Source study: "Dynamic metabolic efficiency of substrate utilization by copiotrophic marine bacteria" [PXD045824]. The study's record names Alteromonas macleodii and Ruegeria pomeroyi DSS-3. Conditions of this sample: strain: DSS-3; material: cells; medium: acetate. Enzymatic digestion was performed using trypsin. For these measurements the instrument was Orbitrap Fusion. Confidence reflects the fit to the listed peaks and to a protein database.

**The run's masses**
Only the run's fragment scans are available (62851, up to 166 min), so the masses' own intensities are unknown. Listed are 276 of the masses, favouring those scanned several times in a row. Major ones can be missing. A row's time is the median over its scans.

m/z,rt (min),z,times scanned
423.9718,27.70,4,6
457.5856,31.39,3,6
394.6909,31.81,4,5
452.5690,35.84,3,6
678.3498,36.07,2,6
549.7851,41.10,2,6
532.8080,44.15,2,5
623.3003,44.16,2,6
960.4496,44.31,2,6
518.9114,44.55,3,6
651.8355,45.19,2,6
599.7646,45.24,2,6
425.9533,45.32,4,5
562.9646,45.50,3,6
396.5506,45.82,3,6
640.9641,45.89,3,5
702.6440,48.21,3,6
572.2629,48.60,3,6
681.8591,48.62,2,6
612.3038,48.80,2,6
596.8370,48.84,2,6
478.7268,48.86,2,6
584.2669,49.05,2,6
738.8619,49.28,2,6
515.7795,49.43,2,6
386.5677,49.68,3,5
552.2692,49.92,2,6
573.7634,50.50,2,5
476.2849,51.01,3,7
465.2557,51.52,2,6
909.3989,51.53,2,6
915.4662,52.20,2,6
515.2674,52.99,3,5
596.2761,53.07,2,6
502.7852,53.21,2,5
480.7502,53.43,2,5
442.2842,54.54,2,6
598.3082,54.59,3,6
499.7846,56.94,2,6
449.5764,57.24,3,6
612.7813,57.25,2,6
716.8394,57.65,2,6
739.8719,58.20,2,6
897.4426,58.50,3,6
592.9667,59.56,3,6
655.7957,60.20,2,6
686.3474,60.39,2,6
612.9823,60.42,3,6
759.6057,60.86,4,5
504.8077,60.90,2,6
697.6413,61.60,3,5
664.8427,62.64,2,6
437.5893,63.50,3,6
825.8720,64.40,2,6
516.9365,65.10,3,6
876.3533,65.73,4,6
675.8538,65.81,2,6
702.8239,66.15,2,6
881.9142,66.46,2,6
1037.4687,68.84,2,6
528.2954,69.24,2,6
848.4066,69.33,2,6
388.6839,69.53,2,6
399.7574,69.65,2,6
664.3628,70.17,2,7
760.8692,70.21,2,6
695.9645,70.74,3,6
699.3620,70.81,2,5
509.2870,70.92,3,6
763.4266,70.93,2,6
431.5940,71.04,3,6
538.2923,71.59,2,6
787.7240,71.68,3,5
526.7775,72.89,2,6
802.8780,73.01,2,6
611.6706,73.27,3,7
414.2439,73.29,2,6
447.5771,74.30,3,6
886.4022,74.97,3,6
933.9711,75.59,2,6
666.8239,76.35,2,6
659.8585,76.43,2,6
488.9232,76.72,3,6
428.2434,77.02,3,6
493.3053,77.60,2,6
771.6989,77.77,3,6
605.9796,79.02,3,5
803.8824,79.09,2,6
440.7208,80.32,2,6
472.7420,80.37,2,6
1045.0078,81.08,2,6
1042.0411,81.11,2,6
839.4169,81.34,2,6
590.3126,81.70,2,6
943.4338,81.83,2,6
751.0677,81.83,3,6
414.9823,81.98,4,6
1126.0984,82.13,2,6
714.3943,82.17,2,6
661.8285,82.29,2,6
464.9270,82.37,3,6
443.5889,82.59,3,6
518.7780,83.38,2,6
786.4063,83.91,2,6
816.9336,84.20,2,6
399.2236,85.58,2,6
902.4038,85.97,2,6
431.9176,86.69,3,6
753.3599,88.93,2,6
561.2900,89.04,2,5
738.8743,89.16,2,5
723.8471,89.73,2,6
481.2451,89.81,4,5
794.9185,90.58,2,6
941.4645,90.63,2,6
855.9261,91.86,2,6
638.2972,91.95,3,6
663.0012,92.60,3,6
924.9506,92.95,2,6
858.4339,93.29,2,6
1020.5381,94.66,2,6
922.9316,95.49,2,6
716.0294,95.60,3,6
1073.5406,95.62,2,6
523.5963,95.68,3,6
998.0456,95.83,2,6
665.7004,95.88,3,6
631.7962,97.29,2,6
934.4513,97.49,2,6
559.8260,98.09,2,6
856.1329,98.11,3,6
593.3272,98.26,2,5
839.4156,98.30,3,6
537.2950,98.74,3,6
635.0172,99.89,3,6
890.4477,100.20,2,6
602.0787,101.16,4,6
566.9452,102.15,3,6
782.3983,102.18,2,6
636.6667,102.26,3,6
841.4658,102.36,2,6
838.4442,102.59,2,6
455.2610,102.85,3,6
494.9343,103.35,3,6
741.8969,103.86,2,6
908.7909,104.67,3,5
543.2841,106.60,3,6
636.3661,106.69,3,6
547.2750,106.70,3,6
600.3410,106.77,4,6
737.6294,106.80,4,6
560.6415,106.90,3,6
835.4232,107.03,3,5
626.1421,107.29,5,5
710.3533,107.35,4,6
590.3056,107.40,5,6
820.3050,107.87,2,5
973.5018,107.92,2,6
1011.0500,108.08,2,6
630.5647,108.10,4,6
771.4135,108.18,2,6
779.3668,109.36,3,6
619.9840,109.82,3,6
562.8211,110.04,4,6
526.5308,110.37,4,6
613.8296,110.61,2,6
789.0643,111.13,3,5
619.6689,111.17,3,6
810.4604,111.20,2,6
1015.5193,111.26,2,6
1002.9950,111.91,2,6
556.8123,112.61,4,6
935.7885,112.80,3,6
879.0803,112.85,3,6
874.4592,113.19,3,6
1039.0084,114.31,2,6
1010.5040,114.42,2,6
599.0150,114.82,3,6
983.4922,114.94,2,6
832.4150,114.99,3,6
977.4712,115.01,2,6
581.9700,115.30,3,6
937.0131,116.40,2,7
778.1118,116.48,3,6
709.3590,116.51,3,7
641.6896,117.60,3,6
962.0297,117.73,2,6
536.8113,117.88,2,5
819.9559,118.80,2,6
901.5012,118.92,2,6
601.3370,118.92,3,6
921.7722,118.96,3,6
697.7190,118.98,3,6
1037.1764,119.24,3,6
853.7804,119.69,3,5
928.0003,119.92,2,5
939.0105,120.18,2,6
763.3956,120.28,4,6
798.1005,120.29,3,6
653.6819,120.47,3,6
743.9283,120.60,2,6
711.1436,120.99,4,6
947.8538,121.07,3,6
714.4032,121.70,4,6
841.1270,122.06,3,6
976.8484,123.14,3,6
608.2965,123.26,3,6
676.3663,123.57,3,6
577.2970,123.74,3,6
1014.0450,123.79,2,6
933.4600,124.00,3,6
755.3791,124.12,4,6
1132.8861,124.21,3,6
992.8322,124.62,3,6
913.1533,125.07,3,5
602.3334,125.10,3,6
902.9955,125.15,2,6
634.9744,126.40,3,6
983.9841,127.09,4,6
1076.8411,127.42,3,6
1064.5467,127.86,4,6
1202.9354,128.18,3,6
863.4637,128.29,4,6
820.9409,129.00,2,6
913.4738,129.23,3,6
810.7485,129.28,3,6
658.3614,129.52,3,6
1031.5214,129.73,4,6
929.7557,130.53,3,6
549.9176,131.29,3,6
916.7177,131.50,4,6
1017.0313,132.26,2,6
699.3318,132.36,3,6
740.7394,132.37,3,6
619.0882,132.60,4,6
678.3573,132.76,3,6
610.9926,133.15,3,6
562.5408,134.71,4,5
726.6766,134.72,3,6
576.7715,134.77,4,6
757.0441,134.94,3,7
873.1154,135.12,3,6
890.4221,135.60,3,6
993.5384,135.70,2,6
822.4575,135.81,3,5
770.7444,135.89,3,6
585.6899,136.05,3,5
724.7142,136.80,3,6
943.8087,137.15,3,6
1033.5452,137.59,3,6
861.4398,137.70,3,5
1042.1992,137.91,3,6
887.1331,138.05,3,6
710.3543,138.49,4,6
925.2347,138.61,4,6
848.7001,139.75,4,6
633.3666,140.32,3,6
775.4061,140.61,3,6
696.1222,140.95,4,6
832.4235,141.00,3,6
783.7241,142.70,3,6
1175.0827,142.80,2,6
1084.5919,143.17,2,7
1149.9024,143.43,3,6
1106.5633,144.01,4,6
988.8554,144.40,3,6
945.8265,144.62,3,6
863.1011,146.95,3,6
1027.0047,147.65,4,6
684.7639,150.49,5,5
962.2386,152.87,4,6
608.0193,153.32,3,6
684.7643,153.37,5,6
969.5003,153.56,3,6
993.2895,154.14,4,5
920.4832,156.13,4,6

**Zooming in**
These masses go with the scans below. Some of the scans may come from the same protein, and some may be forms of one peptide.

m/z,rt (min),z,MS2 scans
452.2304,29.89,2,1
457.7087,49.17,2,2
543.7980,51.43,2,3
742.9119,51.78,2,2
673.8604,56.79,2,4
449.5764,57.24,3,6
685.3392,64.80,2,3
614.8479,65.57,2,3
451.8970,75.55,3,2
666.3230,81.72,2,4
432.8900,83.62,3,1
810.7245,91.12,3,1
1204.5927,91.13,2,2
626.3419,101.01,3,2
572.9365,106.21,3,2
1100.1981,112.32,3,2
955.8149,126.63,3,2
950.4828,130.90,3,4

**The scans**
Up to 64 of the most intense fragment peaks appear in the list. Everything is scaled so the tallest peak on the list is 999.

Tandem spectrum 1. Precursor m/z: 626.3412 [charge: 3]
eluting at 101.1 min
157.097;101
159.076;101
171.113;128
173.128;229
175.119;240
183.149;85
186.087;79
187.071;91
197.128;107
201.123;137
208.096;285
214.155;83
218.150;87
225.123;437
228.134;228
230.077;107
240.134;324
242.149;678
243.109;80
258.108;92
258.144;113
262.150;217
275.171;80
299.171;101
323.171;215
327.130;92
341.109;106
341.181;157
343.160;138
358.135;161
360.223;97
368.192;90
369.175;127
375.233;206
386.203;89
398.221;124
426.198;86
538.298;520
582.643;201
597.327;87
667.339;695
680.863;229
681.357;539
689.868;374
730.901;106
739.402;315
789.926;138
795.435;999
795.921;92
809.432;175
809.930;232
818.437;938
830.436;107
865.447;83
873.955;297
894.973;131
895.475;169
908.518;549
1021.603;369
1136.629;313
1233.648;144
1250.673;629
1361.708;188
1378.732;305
Fragment ions: y1 +R (175.119), y2 +S (262.150), y3 +L (375.233), y4 +Y (538.298), y5 +E (667.339), y6 +K (795.435), y6++ (398.221), y7 +I (908.518), y8 +L (1021.603), y9 +D (1136.629), y10 +N (1250.673), y11 +Q (1378.732), y11++ (689.868), y12++ +V (739.402), y13++ +T (789.926), y14++ +G (818.437), b2 +LQ (242.149), b3 +G (299.171), y10-NH3 (1233.648), y11-NH3 (1361.708), y11-H2O++ (680.863), y11-NH3++ (681.357), y14-H2O++ (809.432), y14-NH3++ (809.930), y15-NH3++ (873.955), b2-NH3 (225.123), b11-NH3++ (597.327), a2 (214.155), internal-GT (159.076), internal-TV-CO (173.128), internal-QG (186.087), internal-TV (201.123), internal-VQ (228.134), internal-ND (230.077), internal-KE-H2O (240.134), internal-QN (243.109), internal-KE (258.144), internal-NDL (343.160), internal-QND (358.135), internal-QGTV (386.203)
Likeliest peptide: LQGTVQNDLIKEYLSR
Chance of being right: 0.99
Could also be: none found

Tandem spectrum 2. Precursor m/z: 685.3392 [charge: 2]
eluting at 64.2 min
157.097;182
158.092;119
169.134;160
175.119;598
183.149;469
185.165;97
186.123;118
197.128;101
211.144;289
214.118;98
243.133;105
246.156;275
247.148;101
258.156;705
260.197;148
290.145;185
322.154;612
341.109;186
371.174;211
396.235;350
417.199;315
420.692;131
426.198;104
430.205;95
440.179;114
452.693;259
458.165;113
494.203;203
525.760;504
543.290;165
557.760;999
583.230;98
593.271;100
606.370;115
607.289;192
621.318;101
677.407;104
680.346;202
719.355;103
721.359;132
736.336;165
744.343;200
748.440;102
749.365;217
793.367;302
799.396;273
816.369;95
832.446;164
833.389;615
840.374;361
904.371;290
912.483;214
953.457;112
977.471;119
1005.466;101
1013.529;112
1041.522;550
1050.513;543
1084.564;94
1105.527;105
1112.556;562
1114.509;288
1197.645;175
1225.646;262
Fragment ions: y1 +R (175.119), y2 +M(+15.99) (322.154), y4 +GD (494.203), y5 +L (607.289), y6 +H (744.343), y7 +C(+57.02) (904.371), y7++ (452.693), y9 +PI (1114.509), y9++ (557.760), b2 +VG (157.097), y1-NH3 (158.092), y2-CH4SO (258.156), y4-CH4SO (430.205), y5-CH4SO (543.290), y6-CH4SO (680.346), y7-CH4SO (840.374), y7-CH4SO++ (420.692), y8-CH4SO (953.457), y9-CH4SO (1050.513), y9-CH4SO++ (525.760), internal-PIC(+57.02) (371.174), internal-PIC(+57.02)HL (621.318)
Likeliest peptide: VGVPIC(+57.02)HLGDM(+15.99)R
Chance of being right: 0.99
Could also be: none found

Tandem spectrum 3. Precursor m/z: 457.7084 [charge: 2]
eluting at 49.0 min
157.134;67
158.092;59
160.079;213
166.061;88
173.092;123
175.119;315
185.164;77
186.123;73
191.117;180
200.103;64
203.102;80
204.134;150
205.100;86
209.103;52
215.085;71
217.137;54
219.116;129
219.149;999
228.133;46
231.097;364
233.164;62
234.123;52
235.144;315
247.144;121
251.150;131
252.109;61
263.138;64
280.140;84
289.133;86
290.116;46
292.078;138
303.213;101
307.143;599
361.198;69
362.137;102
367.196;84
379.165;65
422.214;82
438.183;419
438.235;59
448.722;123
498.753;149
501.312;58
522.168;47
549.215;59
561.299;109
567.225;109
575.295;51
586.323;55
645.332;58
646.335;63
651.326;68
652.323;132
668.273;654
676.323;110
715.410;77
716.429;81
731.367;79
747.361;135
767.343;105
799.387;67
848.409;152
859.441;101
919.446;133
Fragment ions: y2 +C(+57.02)K (307.143), y3 +M (438.183), y4 +E (567.225), y5 +T (668.273), y6 +V (767.343), b2 +FV (247.144), y2-H2O (289.133), y2-NH3 (290.116), y4-H2O (549.215), a2 (219.149), internal-TEM (362.137), internal-TEMC(+57.02) (522.168)
Likeliest peptide: FVTEMC(+57.02)K
Chance of being right: 0.99
Could also be: none found
Probable second peptide in the scan: MTAFATADEEKR (3+), giving y1 (175.119), y2 (303.213), y4 (561.299), y5 (676.323), y6 (747.361), y7 (848.409), y8 (919.446)

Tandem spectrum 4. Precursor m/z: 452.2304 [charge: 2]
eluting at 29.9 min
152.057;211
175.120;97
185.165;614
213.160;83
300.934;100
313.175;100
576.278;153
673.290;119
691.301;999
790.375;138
Fragment ions: y1 +R (175.120), y5 (576.278), y6 +D (691.301), y7 +V (790.375), b2 +LV (213.160), y6-H2O (673.290), a2 (185.165)
Likeliest peptide: LVDSNAER
Chance of being right: 0.99
Could also be: none found

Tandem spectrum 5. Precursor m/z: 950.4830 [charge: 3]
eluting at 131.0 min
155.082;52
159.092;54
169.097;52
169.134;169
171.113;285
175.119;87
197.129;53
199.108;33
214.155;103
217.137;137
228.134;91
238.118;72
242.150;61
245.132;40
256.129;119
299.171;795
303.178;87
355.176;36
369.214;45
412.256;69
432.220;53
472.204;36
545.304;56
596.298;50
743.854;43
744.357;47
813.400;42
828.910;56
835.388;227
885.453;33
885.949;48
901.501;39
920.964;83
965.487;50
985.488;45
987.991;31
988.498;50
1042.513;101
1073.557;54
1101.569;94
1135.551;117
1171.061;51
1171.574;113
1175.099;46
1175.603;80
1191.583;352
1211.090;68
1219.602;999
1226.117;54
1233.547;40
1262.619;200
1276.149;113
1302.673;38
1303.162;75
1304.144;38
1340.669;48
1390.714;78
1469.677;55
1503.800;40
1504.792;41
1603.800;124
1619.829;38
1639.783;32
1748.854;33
Fragment ions: y1 +R (175.119), y6 (835.388), y9 +PWD (1233.547), y11++ +PR (743.854), y13++ +GL (828.910), y14++ +L (885.453), y15++ +A (920.964), y16++ +E (985.488), y17++ +N (1042.513), y18++ +W (1135.551), y19++ +A (1171.061), y20++ +P (1219.602), y21++ +L (1276.149), b2 +AV (171.113), b3 +Q (299.171), b4 +L (412.256), y11-NH3 (1469.677), y13-NH3 (1639.783), y20-NH3++ (1211.090), internal-PA (169.097), internal-QL-CO (214.155), internal-VQ (228.134), internal-QL (242.150), internal-PAW (355.176), immonium W (159.092), y11++ iso1 (744.357), y14++ iso1 (885.949)
Likeliest peptide: AVQLPAWNEALGLPRPWDQQWSMR
Chance of being right: 0.99
Could also be: none found

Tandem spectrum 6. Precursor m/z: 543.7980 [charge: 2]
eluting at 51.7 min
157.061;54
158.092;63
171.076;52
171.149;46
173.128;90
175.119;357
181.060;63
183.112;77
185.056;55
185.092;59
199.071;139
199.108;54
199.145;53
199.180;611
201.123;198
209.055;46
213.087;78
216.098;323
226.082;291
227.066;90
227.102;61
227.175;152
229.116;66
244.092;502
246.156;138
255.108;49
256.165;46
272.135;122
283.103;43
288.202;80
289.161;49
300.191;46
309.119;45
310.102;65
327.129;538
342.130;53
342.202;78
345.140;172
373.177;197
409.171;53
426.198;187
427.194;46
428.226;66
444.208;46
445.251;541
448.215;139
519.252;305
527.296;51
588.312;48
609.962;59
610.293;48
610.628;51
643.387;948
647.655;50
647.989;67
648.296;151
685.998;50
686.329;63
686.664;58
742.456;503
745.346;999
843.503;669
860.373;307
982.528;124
Fragment ions: y1 +R (175.119), y2 +N (289.161), y4 +GV (445.251), y6 +VV (643.387), y7 +V (742.456), y8 +T (843.503), b2 +NE (244.092), b3 +T (345.140), b4 +V (444.208), y1-NH3 (158.092), y2-NH3 (272.135), y4-NH3 (428.226), y5-NH3 (527.296), b2-H2O (226.082), b2-NH3 (227.066), b3-H2O (327.129), b4-H2O (426.198), a2 (216.098), internal-VV-CO (171.149), internal-TV-CO (173.128), internal-TV-H2O (183.112), internal-VV (199.145), internal-TV (201.123), internal-VVG (256.165), internal-TVV (300.191)
Likeliest peptide: NETVVVGVNR
Chance of being right: 0.99
Could also be: none found
Probable second peptide in the scan: LIDPEAGTDR (2+), giving b2 (227.175), b3 (342.202), y4 (448.215), y5 (519.252), y6 (648.296), y7 (745.346), y8 (860.373)

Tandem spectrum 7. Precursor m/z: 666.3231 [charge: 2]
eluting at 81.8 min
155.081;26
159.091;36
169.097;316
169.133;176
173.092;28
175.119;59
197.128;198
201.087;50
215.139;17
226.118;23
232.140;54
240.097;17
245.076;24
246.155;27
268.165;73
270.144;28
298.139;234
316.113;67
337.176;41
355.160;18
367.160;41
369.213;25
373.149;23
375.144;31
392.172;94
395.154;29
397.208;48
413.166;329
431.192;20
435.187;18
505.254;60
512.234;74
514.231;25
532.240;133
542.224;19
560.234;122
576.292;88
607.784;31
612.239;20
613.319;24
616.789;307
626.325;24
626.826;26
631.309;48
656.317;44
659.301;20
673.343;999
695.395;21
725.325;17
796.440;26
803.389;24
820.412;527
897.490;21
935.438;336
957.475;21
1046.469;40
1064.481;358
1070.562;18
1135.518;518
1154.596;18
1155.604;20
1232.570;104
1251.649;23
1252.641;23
Fragment ions: y1 +R (175.119), y2 +G (232.140), y3 +C(+57.02) (392.172), y4 +L (505.254), y5 +A (576.292), y6 +P (673.343), y6++ (337.176), y7 +F (820.412), y8 +D (935.438), y9 +E (1064.481), y10 +A (1135.518), y11 +P (1232.570), y11++ (616.789), b2 +VP (197.128), b3 +A (268.165), b4 +E (397.208), b5 +D (512.234), b6 +F (659.301), y3-NH3 (375.144), y6-NH3 (656.317), y7-NH3 (803.389), y9-H2O (1046.469), y11-H2O++ (607.784), a2 (169.133), a4 (369.213), a6 (631.309), internal-PA (169.097), internal-AE-CO (173.092), internal-AE (201.087), internal-ED (245.076), internal-PAE (298.139), internal-AED (316.113), internal-PAED (413.166), internal-DFPA (431.192), internal-PAEDF (560.234)
Likeliest peptide: VPAEDFPALC(+57.02)GR
Chance of being right: 0.99
Could also be: none found

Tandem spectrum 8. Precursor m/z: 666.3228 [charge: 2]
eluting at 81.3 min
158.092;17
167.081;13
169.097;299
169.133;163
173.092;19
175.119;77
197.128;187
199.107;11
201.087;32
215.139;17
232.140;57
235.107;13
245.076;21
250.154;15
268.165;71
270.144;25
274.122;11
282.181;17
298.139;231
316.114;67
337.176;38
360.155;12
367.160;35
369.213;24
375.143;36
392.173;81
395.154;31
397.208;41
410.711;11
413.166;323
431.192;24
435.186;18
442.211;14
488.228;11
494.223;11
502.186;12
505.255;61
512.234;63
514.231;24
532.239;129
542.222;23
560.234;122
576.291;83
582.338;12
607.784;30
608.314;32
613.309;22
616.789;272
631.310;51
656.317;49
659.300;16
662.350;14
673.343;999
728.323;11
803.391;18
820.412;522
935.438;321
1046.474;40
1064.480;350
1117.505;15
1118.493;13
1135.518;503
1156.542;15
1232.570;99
Same precursor as scan 7. Shared peaks include that scan's y6, y6++, y7, y8, y9, y10, y11 and y11++.
Fragment ions: y1 +R (175.119), y2 +G (232.140), y3 +C(+57.02) (392.173), y4 +L (505.255), y5 +A (576.291), y6 +P (673.343), y6++ (337.176), y7 +F (820.412), y7++ (410.711), y8 +D (935.438), y9 +E (1064.480), y10 +A (1135.518), y11 +P (1232.570), y11++ (616.789), b2 +VP (197.128), b3 +A (268.165), b4 +E (397.208), b5 +D (512.234), b6 +F (659.300), y1-NH3 (158.092), y3-NH3 (375.143), y4-NH3 (488.228), y6-NH3 (656.317), y7-NH3 (803.391), y9-H2O (1046.474), y10-H2O (1117.505), y10-NH3 (1118.493), y11-H2O++ (607.784), b3-H2O (250.154), b5-H2O (494.223), a2 (169.133), a4 (369.213), a6 (631.310), internal-PA (169.097), internal-AE-CO (173.092), internal-AE (201.087), internal-ED (245.076), internal-LC(+57.02) (274.122), internal-PAL (282.181), internal-PAE (298.139), internal-AED (316.114), internal-DFP (360.155), internal-PAED (413.166), internal-DFPA (431.192), internal-PALC(+57.02) (442.211), internal-PAEDF (560.234)
Likeliest peptide: VPAEDFPALC(+57.02)GR
Chance of being right: 0.99
Could also be: none found

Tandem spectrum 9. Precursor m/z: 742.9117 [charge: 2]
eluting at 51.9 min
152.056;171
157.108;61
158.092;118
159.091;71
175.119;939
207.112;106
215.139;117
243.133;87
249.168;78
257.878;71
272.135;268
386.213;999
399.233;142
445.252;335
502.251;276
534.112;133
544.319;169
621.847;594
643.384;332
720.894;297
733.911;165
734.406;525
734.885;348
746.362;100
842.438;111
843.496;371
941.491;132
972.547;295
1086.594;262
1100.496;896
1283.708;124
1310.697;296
Against scan 6, the neutral mass is about 398.23 Da heavier. Recurring here: that scan's y1, y4, y6 and y8. Shifted by that mass: that scan's b4 to 842.438 (b7 here).
Fragment ions: y1 +R (175.119), y4 +GVN (445.252), y5 +V (544.319), y6 +V (643.384), y8 +TV (843.496), y9 +E (972.547), y10 +N (1086.594), y11++ +R (621.847), b2 +IE (243.133), b3 +R (399.233), b7 (842.438), b8 +V (941.491), b12 (1310.697), y1-H2O (157.108), y1-NH3 (158.092), y2-NH3 (272.135), a2 (215.139), precursor-H2O++ (733.911), precursor-NH3++ (734.406)
Likeliest peptide: IERNETVVVGVNR
Chance of being right: 0.99
Could also be: none found

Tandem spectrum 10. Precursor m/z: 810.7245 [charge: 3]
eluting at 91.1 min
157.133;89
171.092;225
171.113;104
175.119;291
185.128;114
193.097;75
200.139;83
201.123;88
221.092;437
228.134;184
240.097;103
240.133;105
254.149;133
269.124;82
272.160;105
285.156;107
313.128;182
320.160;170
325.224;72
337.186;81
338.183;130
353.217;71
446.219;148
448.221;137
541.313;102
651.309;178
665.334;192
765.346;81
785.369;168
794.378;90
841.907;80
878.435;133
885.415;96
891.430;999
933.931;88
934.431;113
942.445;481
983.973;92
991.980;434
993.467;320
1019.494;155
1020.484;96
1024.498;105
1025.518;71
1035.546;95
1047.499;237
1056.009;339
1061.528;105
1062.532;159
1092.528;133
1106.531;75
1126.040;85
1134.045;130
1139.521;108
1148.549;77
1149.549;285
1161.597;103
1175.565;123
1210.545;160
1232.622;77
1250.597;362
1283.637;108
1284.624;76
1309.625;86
Fragment ions: y1 +R (175.119), y2 +Y (338.183), y5 +NNV (665.334), y6 +E (794.378), y7 +P (891.430), y7++ (446.219), y8 +Q (1019.494), y13++ (785.369), y14++ +L (841.907), y16++ +NS (942.445), y17++ +V (991.980), y18++ +Q (1056.009), y20++ +GV (1134.045), b2 +YG (221.092), b3 +V (320.160), b4 +Q (448.221), y16-NH3++ (933.931), y18-NH3++ (1047.499), a2 (193.097), internal-LG (171.113), internal-VQ-CO (200.139), internal-SL (201.123), internal-VQ (228.134), internal-GLT-H2O (254.149), internal-GLT (272.160), internal-GVQ (285.156), y16-NH3++ iso1 (934.431)
Likeliest peptide: YGVQVNSLGLTEQQPENNVYR, carrying a sodium ion in place of a proton (+21.982 Da) at an undetermined site
Chance of being right: 0.90
Could also be: none found

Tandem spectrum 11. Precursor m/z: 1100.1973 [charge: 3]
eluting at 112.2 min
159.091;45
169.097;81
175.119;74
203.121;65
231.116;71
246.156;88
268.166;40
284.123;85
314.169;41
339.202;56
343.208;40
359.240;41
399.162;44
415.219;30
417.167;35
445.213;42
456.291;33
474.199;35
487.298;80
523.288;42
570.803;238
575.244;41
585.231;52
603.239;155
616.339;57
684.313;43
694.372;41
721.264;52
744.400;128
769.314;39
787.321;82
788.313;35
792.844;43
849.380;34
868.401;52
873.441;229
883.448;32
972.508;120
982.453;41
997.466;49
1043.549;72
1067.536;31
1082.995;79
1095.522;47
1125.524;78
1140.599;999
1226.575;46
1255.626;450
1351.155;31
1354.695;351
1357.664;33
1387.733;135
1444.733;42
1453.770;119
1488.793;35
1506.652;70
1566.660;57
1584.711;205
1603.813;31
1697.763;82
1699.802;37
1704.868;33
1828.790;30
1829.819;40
Fragment ions: y1 +R (175.119), y2 +A (246.156), y3 +I (359.240), y4 +Q (487.298), y5 +E (616.339), y6 +Q (744.400), y7 +E (873.441), y8 +V (972.508), y9 +A (1043.549), y10 +P (1140.599), y10++ (570.803), y11 +D (1255.626), y12 +V (1354.695), y13 +V (1453.770), b4 (474.199), b5 +E (603.239), b7 +PS (787.321), b9 +PL (997.466), b10 +Q (1125.524), b11 +T (1226.575), b16 (1697.763), b3-H2O (399.162), b5-H2O (585.231), b7-H2O (769.314), b15-H2O (1566.660), a5 (575.244), internal-PA (169.097), internal-PAV (268.166), internal-GEP (284.123), internal-VVD (314.169), internal-PLQ (339.202), internal-PSPLQ (523.288), immonium W (159.091)
Likeliest peptide: WTEGEPSPLQTEDGGIM(+15.99)VVDPAVEQEQIAR at M+1
Chance of being right: 0.99
Could also be: none found

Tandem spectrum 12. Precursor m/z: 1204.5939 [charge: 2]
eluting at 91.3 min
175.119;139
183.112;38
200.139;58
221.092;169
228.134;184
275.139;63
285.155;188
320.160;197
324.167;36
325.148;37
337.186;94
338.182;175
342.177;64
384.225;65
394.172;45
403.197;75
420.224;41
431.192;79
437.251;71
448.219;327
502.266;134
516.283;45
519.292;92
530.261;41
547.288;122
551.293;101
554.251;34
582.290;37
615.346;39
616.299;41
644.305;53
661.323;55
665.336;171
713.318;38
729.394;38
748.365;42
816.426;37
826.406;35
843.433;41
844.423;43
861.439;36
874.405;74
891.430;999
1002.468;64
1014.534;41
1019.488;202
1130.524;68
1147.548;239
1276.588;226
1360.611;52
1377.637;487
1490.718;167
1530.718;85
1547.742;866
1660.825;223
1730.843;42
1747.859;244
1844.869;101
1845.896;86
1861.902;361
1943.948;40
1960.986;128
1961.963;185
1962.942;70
Compared with scan 10, this peptide measures about 21.98 Da lighter. The peaks in common include that scan's b2, b3, b4, y1, y2, y5, y7 and y8.
Fragment ions: y1 +R (175.119), y2 +Y (338.182), y3 +V (437.251), y4 +N (551.293), y5 +N (665.336), y7 +PE (891.430), y8 +Q (1019.488), y9 +Q (1147.548), y10 +E (1276.588), y11 +T (1377.637), y12 +L (1490.718), y13 +G (1547.742), y14 +L (1660.825), y15 +S (1747.859), y16 +N (1861.902), y17 +V (1960.986), b2 +YG (221.092), b3 +V (320.160), b4 +Q (448.219), b5 +V (547.288), b6 +N (661.323), b7 +S (748.365), b8 +L (861.439), y3-NH3 (420.224), y7-NH3 (874.405), y8-NH3 (1002.468), y9-NH3 (1130.524), y11-NH3 (1360.611), y13-NH3 (1530.718), y15-NH3 (1730.843), y16-NH3 (1844.869), y17-NH3 (1943.948), b4-NH3 (431.192), b5-NH3 (530.261), b6-NH3 (644.305), b8-H2O (843.433), b8-NH3 (844.423), a5 (519.292), internal-VQ-CO (200.139), internal-VQ (228.134), internal-GVQ (285.155), internal-QVN (342.177), internal-GVQV (384.225)
Likeliest peptide: YGVQVNSLGLTEQQPENNVYR
Chance of being right: 0.99
Could also be: none found

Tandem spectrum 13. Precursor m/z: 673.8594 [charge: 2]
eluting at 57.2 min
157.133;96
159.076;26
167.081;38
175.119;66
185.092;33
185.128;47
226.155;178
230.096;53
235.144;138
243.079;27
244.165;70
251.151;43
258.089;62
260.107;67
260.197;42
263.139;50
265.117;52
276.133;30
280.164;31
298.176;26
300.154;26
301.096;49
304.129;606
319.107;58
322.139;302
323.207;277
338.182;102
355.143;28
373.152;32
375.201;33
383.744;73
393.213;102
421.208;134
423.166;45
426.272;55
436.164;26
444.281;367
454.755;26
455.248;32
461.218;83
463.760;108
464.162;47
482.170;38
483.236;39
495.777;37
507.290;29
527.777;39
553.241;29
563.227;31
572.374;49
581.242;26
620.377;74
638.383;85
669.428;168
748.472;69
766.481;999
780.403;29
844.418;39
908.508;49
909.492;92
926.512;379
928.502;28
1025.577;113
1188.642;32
Fragment ions: y2 +LK (260.197), y4 +PS (444.281), y5 +K (572.374), y6 +P (669.428), y7 +P (766.481), y7++ (383.744), y8 +C(+57.02) (926.512), y8++ (463.760), y9 +V (1025.577), y10 +Y (1188.642), b2 +GT (159.076), b3 +Y (322.139), b4 +V (421.208), b5 +C(+57.02) (581.242), y4-H2O (426.272), y7-H2O (748.472), y8-H2O (908.508), y8-NH3 (909.492), y8-H2O++ (454.755), y8-NH3++ (455.248), b3-H2O (304.129), b5-H2O (563.227), a4 (393.213), a5 (553.241), internal-PS-H2O (167.081), internal-PS (185.092), internal-PK (226.155), internal-C(+57.02)P-CO (230.096), internal-YV-CO (235.144), internal-C(+57.02)P (258.089), internal-VC(+57.02) (260.107), internal-YV (263.139), internal-TY (265.117), internal-PSL-H2O (280.164), internal-PSL (298.176), internal-PPK (323.207), internal-C(+57.02)PP (355.143), internal-YVC(+57.02) (423.166), internal-C(+57.02)PPK (483.236), internal-PPKPS (507.290), internal-PPKPSL (620.377)
Likeliest peptide: GTYVC(+57.02)PPKPSLK
Chance of being right: 0.99
Could also be: none found

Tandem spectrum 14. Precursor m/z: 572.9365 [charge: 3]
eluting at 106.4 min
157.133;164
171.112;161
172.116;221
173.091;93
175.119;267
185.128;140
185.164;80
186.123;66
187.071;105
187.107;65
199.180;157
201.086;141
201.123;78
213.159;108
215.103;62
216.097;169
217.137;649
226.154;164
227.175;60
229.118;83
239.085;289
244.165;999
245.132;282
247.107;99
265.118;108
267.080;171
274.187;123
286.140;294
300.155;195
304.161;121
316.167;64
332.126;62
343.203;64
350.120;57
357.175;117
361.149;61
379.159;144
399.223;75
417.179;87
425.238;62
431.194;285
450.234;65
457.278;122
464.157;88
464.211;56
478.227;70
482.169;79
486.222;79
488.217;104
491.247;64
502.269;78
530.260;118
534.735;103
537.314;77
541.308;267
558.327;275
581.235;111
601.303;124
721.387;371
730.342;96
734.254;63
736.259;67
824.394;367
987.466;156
Fragment ions: y2 +PK (244.165), y4 +NV (457.278), y5 +T (558.327), y6 +Y (721.387), y7 +C (824.394), y8 +Y (987.466), b2 +MI (245.132), b3 +A (316.167), b4 +D (431.194), b5 +V (530.260), b6 +A (601.303), b7 +E (730.342), y2-H2O (226.154), a2 (217.137), a5 (502.269), internal-IA-CO (157.133), internal-VA (171.112), internal-AE-CO (173.091), internal-IA (185.128), internal-AD (187.071), internal-DV-CO (187.107), internal-AE (201.086), internal-DV (215.103), internal-TN (216.097), internal-YC-CO (239.085), internal-YT-H2O (247.107), internal-YT (265.118), internal-YC (267.080), internal-ADV (286.140), internal-IAD (300.155), internal-ADVA (357.175), internal-YTN-H2O (361.149), internal-YTN (379.159), internal-IADV (399.223), internal-YTNV (478.227), internal-CYTN (482.169)
Likeliest peptide: MIADVAEYCYTNVPK
Chance of being right: 0.99
Could also be: none found

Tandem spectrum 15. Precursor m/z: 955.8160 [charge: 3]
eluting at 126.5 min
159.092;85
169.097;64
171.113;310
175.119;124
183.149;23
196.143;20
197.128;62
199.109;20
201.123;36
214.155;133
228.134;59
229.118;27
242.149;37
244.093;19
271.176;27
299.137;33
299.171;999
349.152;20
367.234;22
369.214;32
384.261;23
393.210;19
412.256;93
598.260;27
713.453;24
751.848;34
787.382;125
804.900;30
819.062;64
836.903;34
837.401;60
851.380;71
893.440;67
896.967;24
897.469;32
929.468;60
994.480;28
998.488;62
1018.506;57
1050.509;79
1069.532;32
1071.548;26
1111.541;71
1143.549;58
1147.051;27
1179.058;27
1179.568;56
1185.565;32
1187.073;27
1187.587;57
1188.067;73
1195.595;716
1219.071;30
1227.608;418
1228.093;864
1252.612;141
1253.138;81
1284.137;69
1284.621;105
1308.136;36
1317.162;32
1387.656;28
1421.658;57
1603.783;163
Compared with scan 5, this peptide measures about 16.00 Da heavier. The peaks in common include that scan's b2, b3, b4 and y1. Moved by the same mass, divided by the ion's charge: scan 5's y6 to 851.380, y11++ to 751.848, y13++ to 836.903, y14++ to 893.440, y17++ to 1050.509.
Fragment ions: y1 +R (175.119), y6 (851.380), y11++ (751.848), y13++ +GL (836.903), y14++ +L (893.440), y17++ +NEA (1050.509), y18++ +W (1143.549), y19++ +A (1179.058), y20++ +P (1227.608), y21++ +L (1284.137), b2 +AV (171.113), b3 +Q (299.171), b4 +L (412.256), y6-CH4SO (787.382), y13-CH4SO++ (804.900), y17-CH4SO++ (1018.506), y18-CH4SO++ (1111.541), y20-CH4SO++ (1195.595), y20-NH3++ (1219.071), a3 (271.176), a4 (384.261), internal-ALG (242.149), internal-PAWNE (598.260), immonium W (159.092), y13++ iso1 (837.401), y19++ iso1 (1179.568)
Likeliest peptide: AVQLPAWNEALGLPRPWDQQWSM(+15.99)R
Chance of being right: 0.90
Could also be: none found

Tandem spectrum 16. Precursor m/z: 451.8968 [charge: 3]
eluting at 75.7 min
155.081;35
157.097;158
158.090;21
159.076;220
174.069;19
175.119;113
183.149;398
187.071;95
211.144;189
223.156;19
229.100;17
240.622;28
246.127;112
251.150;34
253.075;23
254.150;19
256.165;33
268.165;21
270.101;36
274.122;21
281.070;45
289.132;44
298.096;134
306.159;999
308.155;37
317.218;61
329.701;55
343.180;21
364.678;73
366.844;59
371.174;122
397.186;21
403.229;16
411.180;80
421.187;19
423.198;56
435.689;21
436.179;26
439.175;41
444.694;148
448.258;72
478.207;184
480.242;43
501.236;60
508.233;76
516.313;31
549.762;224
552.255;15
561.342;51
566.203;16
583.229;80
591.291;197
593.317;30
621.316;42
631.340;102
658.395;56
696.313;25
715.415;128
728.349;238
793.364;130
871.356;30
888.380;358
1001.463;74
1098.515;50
Compared with scan 2, the neutral mass is about 16.00 Da lighter. Shared peaks include scan 2's b2 and y1. Shifted by that mass: scan 2's y2 to 306.159, y4 to 478.207, y5 to 591.291, y6 to 728.349, y7 to 888.380.
Fragment ions: y1 +R (175.119), y2 +M (306.159), y3 +D (421.187), y4 +G (478.207), y5 +L (591.291), y6 +H (728.349), y6++ (364.678), y7 +C(+57.02) (888.380), y7++ (444.694), y8 +I (1001.463), y8++ (501.236), y9 +P (1098.515), y9++ (549.762), y9+++ (366.844), b2 +VG (157.097), b3 +V (256.165), y1-NH3 (158.090), y2-NH3 (289.132), y7-NH3 (871.356), y7-H2O++ (435.689), y7-NH3++ (436.179), internal-PI-CO (183.149), internal-PI (211.144), internal-HL-CO (223.156), internal-IC(+57.02)-CO (246.127), internal-HL (251.150), internal-GVP (254.150), internal-C(+57.02)H-CO (270.101), internal-IC(+57.02) (274.122), internal-C(+57.02)H (298.096), internal-PIC(+57.02) (371.174), internal-IC(+57.02)H (411.180), internal-HLGD (423.198), internal-PIC(+57.02)H (508.233), internal-PIC(+57.02)HL (621.316)
Likeliest peptide: VGVPIC(+57.02)HLGDMR
Chance of being right: 0.99
Could also be: none found
Probable second peptide in the scan: DAGPLMGLK (2+), giving b2 (187.071), y3 (317.218), y4 (448.258), y5 (561.342), y6 (658.395), y7 (715.415)

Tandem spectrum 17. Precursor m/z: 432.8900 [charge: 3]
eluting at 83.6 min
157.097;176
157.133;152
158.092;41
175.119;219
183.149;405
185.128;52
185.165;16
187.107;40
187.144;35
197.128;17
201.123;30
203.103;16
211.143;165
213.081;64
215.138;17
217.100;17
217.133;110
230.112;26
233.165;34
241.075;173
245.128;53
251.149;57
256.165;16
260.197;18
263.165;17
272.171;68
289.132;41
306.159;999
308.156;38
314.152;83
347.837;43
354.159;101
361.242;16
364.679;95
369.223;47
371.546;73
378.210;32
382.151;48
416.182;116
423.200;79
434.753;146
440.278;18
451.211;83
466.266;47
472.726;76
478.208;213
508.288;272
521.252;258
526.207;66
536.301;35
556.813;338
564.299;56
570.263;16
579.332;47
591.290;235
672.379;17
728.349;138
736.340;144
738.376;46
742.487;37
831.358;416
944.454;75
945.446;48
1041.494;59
Relative to scan 16, the neutral mass is about 57.02 Da lighter. Recurring here: that scan's b2, b3, y1, y2, y4, y5, y6 and y6++. Shifted by that mass, divided by the ion's charge: that scan's y7 to 831.358, y7++ to 416.182, y8++ to 472.726, y9 to 1041.494, y9++ to 521.252.
Fragment ions: y1 +R (175.119), y2 +M (306.159), y4 +GD (478.208), y5 +L (591.290), y6 +H (728.349), y6++ (364.679), y7 +C (831.358), y7++ (416.182), y8++ +I (472.726), y9 +P (1041.494), y9++ (521.252), y9+++ (347.837), b2 +VG (157.097), b3 +V (256.165), y1-NH3 (158.092), y2-NH3 (289.132), internal-PI-CO (183.149), internal-VP (197.128), internal-PI (211.143), internal-CH-CO (213.081), internal-IC (217.100), internal-CH (241.075), internal-HL (251.149), internal-PIC (314.152), internal-ICH (354.159), internal-HLGD (423.200), internal-PICH (451.211), internal-PICHL (564.299)
Likeliest peptide: VGVPICHLGDMR
Chance of being right: 0.99
Could also be: none found

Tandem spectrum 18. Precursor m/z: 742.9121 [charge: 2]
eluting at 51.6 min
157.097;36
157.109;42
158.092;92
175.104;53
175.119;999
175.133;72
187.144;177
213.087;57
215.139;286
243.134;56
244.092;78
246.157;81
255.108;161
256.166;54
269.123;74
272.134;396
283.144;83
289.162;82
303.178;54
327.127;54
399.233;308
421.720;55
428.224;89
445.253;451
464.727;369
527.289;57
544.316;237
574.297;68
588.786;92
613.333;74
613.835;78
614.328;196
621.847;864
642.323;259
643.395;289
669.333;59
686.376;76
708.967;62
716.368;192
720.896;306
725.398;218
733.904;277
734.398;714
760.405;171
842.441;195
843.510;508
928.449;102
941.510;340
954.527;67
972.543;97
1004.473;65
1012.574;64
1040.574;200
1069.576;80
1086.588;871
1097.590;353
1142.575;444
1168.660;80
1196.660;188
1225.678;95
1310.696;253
The same precursor as scan 9 and at about the same time. Recurring here: scan 9's y1, y4, y5, y6, y8, y9, y10 and y11++.
Fragment ions: y1 +R (175.119), y2 +N (289.162), y4 +GV (445.253), y5 +V (544.316), y6 +V (643.395), y8 +TV (843.510), y9 +E (972.543), y10 +N (1086.588), y11++ +R (621.847), y12++ +E (686.376), b2 +IE (243.134), b3 +R (399.233), b5 +NE (642.323), b7 +TV (842.441), b7++ (421.720), b8 +V (941.510), b9 +V (1040.574), b10 +G (1097.590), b11 +V (1196.660), b12 +N (1310.696), y1-H2O (157.109), y1-NH3 (158.092), y2-NH3 (272.134), y4-NH3 (428.224), y5-NH3 (527.289), y9-H2O (954.527), y10-NH3 (1069.576), y11-NH3 (1225.678), y11-NH3++ (613.333), a2 (215.139), a5 (614.328), a9 (1012.574), a11 (1168.660), precursor-H2O++ (733.904), precursor-NH3++ (734.398), internal-VG (157.097), internal-NE (244.092), internal-VVG (256.166), y11-NH3++ iso1 (613.835)
Likeliest peptide: IERNETVVVGVNR
Chance of being right: 0.99
Could also be: none found

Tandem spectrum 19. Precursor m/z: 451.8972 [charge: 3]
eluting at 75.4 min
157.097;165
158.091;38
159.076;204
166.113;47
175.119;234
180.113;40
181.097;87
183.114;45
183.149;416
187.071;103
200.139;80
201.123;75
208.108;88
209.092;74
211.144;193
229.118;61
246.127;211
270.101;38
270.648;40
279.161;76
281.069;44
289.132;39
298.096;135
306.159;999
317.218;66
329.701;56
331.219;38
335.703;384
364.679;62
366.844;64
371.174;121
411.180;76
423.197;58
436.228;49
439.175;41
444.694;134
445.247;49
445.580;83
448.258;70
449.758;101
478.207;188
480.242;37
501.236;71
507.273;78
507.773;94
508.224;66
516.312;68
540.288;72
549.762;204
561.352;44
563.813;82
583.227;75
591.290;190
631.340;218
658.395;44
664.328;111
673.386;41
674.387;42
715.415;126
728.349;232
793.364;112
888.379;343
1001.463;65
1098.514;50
The same precursor as scan 16 and at about the same time. The peaks in common include scan 16's y6++, y7, y7++, y8, y8++, y9, y9++ and y9+++.
Fragment ions: y1 +R (175.119), y2 +M (306.159), y4 +GD (478.207), y5 +L (591.290), y6 +H (728.349), y6++ (364.679), y7 +C(+57.02) (888.379), y7++ (444.694), y8 +I (1001.463), y8++ (501.236), y9 +P (1098.514), y9++ (549.762), y9+++ (366.844), b2 +VG (157.097), y1-NH3 (158.091), y2-NH3 (289.132), internal-PIC(+57.02) (371.174), internal-IC(+57.02)H (411.180), internal-HLGD (423.197)
Likeliest peptide: VGVPIC(+57.02)HLGDMR
Chance of being right: 0.99
Could also be: none found
Probable second peptide in the scan: DAGPLMGLK (2+), giving b2 (187.071), y3 (317.218), y4 (448.258), y6 (658.395), y7 (715.415)

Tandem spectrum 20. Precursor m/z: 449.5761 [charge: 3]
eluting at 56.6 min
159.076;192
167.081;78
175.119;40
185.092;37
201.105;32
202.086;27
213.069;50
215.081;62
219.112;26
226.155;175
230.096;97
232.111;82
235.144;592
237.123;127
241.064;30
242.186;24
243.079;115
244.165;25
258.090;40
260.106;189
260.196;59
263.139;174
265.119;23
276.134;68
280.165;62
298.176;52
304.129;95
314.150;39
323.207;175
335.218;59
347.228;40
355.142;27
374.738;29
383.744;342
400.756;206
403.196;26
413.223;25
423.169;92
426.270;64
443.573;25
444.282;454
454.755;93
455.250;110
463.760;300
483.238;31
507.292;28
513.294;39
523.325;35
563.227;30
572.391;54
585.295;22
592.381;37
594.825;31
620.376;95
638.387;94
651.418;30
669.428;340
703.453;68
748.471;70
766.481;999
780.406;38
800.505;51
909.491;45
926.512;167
Same neutral mass as scan 13, at another charge. The peaks in common include that scan's b2, y2, y4, y6, y7, y7++, y8 and y8++.
Fragment ions: y2 +LK (260.196), y3 +S (347.228), y4 +P (444.282), y6 +PK (669.428), y6++ (335.218), y7 +P (766.481), y7++ (383.744), y8 +C(+57.02) (926.512), y8++ (463.760), y9++ +V (513.294), y10++ +Y (594.825), b2 +GT (159.076), y2-H2O (242.186), y4-H2O (426.270), y6-H2O (651.418), y7-H2O (748.471), y7-H2O++ (374.738), y8-NH3 (909.491), y8-H2O++ (454.755), y8-NH3++ (455.250), b3-H2O (304.129), b4-H2O (403.196), b5-H2O (563.227), precursor-H2O+++ (443.573), internal-PS-H2O (167.081), internal-PS (185.092), internal-PK (226.155), internal-C(+57.02)P-CO (230.096), internal-VC(+57.02)-CO (232.111), internal-YV-CO (235.144), internal-TY-CO (237.123), internal-C(+57.02)P (258.090), internal-VC(+57.02) (260.106), internal-YV (263.139), internal-TY (265.119), internal-PSL-H2O (280.165), internal-PSL (298.176), internal-PPK (323.207), internal-C(+57.02)PP (355.142), internal-YVC(+57.02) (423.169), internal-C(+57.02)PPK (483.238), internal-PPKPS (507.292), internal-PKPSL (523.325), internal-PPKPSL (620.376)
Likeliest peptide: GTYVC(+57.02)PPKPSLK
Chance of being right: 0.99
Could also be: none found

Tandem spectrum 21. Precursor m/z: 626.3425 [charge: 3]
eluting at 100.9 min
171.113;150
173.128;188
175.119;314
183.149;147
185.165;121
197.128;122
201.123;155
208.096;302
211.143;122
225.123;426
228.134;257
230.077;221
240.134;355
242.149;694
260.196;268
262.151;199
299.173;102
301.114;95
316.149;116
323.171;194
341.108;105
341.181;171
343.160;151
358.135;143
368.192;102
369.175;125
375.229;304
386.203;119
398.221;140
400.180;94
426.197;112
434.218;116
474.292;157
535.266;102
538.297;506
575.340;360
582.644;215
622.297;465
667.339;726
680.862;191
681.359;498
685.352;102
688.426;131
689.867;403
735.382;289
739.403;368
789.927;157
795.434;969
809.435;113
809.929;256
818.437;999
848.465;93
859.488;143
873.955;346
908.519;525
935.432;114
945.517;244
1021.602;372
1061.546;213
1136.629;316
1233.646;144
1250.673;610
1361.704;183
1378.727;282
Same precursor as scan 1 and at about the same time. Shared peaks include scan 1's y8, y9, y10, y11, y11++, y12++, y13++ and y14++.
Fragment ions: y1 +R (175.119), y2 +S (262.151), y4 +YL (538.297), y5 +E (667.339), y6 +K (795.434), y6++ (398.221), y7 +I (908.519), y8 +L (1021.602), y9 +D (1136.629), y10 +N (1250.673), y11 +Q (1378.727), y11++ (689.867), y12++ +V (739.403), y13++ +T (789.927), y14++ +G (818.437), b2 +LQ (242.149), b3 +G (299.173), y10-NH3 (1233.646), y11-NH3 (1361.704), y11-H2O++ (680.862), y11-NH3++ (681.359), y14-H2O++ (809.435), y14-NH3++ (809.929), y15-NH3++ (873.955), b2-NH3 (225.123), internal-TV-CO (173.128), internal-TV (201.123), internal-VQ (228.134), internal-ND (230.077), internal-NDL (343.160), internal-QND (358.135), internal-QGTV (386.203)
Likeliest peptide: LQGTVQNDLIKEYLSR
Chance of being right: 0.99
Could also be: none found

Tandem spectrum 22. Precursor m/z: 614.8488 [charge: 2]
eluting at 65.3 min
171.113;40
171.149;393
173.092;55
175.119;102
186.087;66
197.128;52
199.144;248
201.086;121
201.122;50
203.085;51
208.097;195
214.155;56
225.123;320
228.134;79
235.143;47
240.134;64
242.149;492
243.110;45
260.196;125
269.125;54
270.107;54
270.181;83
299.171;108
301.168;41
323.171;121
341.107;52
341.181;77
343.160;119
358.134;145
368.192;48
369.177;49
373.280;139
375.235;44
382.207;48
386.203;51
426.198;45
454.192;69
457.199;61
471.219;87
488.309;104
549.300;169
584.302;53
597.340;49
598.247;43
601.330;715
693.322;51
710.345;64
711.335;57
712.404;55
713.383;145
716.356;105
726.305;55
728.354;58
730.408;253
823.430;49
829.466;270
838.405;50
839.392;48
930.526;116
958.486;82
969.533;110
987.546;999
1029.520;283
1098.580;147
Relative to scan 1, this peptide measures about 648.32 Da lighter. Recurring here: scan 1's b2 and b3. Shifted by that mass: scan 1's y7 to 260.196 (y2 here), y8 to 373.280 (y3 here), y9 to 488.309 (y4 here), y11 to 730.408 (y6 here).
Fragment ions: y2 +IK (260.196), y3 +L (373.280), y4 +D (488.309), y6 +QN (730.408), y8 +TV (930.526), y9 +G (987.546), b2 +LQ (242.149), b3 +G (299.171), y6-H2O (712.404), y6-NH3 (713.383), y9-H2O (969.533), y10-NH3 (1098.580), y10-H2O++ (549.300), b2-NH3 (225.123), b4-H2O (382.207), b8-H2O (838.405), b8-NH3 (839.392), a2 (214.155), internal-QG (186.087), internal-TV (201.122), internal-VQ (228.134), internal-QN (243.110), internal-NDL (343.160), internal-QND (358.134), internal-QGTV (386.203), internal-QNDL (471.219)
Likeliest peptide: LQGTVQNDLIK
Chance of being right: 0.99
Could also be: none found

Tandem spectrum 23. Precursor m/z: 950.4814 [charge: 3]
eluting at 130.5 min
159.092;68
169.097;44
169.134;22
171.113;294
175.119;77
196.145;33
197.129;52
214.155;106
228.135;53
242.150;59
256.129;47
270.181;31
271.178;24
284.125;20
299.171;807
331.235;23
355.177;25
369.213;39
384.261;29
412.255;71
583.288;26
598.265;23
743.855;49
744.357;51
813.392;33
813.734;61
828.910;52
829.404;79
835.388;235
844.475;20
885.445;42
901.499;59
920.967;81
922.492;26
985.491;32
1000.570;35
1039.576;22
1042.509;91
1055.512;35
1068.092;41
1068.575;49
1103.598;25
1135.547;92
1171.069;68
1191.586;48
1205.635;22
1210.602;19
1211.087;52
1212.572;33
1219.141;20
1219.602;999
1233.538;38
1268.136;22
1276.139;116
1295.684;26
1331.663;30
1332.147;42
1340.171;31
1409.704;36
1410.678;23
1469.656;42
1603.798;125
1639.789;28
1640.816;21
The same precursor as scan 5. Recurring here: that scan's y14++, y15++, y16++, y17++, y18++, y19++, y20++ and y21++.
Fragment ions: y1 +R (175.119), y6 (835.388), y9 +PWD (1233.538), y11++ +PR (743.855), y13++ +GL (828.910), y14++ +L (885.445), y15++ +A (920.967), y16++ +E (985.491), y17++ +N (1042.509), y18++ +W (1135.547), y19++ +A (1171.069), y20++ +P (1219.602), y21++ +L (1276.139), y22++ +Q (1340.171), b2 +AV (171.113), b3 +Q (299.171), b4 +L (412.255), y13-NH3 (1639.789), y20-H2O++ (1210.602), y20-NH3++ (1211.087), y22-NH3++ (1331.663), a3 (271.178), a4 (384.261), internal-PA (169.097), internal-QL-CO (214.155), internal-VQ (228.135), internal-QL (242.150), internal-PAW (355.177), internal-PAWNE (598.265), immonium W (159.092), y11++ iso1 (744.357), y13++ iso1 (829.404)
Likeliest peptide: AVQLPAWNEALGLPRPWDQQWSMR
Chance of being right: 0.99
Could also be: none found
Probable second peptide in the scan: AVVAGEYDHLPEGAFYMVGGIDEVIAK (3+), giving b3 (270.181), y3 (331.235), y8 (844.475), y9 (901.499), y10 (1000.570), b10 (1055.512)

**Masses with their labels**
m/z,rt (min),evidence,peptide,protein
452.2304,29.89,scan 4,LVDSNAER,Methylmalonyl-CoA mutase (Q5LXF8)
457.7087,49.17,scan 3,FVTEMC(+57.02)K,Methylmalonyl-CoA mutase (Q5LXF8)
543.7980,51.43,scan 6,NETVVVGVNR,Methylmalonyl-CoA mutase (Q5LXF8)
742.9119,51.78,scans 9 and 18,IERNETVVVGVNR,Methylmalonyl-CoA mutase (Q5LXF8)
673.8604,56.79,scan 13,GTYVC(+57.02)PPKPSLK,Methylmalonyl-CoA mutase (Q5LXF8)
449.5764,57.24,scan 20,GTYVC(+57.02)PPKPSLK,Methylmalonyl-CoA mutase (Q5LXF8)
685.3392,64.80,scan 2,VGVPIC(+57.02)HLGDM(+15.99)R,Methylmalonyl-CoA mutase (Q5LXF8)
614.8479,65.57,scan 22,LQGTVQNDLIK,Methylmalonyl-CoA mutase (Q5LXF8)
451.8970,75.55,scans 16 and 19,VGVPIC(+57.02)HLGDMR,Methylmalonyl-CoA mutase (Q5LXF8)
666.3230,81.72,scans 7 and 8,VPAEDFPALC(+57.02)GR,Methylmalonyl-CoA mutase (Q5LXF8)
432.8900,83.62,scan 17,VGVPICHLGDMR,Methylmalonyl-CoA mutase (Q5LXF8)
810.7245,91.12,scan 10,YGVQVNSLGLTEQQPENNVYR with a sodium ion in place of a proton (+21.982 Da); the site is not settled,Methylmalonyl-CoA mutase (Q5LXF8)
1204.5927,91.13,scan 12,YGVQVNSLGLTEQQPENNVYR,Methylmalonyl-CoA mutase (Q5LXF8)
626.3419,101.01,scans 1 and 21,LQGTVQNDLIKEYLSR,Methylmalonyl-CoA mutase (Q5LXF8)
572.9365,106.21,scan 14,MIADVAEYCYTNVPK,Methylmalonyl-CoA mutase (Q5LXF8)
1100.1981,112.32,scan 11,WTEGEPSPLQTEDGGIM(+15.99)VVDPAVEQEQIAR at M+1,Methylmalonyl-CoA mutase (Q5LXF8)
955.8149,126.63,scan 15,AVQLPAWNEALGLPRPWDQQWSM(+15.99)R,Methylmalonyl-CoA mutase (Q5LXF8)
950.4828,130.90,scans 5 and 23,AVQLPAWNEALGLPRPWDQQWSMR,Methylmalonyl-CoA mutase (Q5LXF8)

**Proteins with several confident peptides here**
- Scans 1, 2, 3, 4, 5, 6, 7, 8, 9, 10, 11, 12, 13, 14, 15, 16, 17, 18, 19, 20, 21, 22 and 23: 13 peptides of Methylmalonyl-CoA mutase (SPO0368, Q5LXF8). These scans cover residues 76-87, 129-171, 211-222, 233-239, 267-287, 305-328, 387-394 and 398-440 of its 666 residues.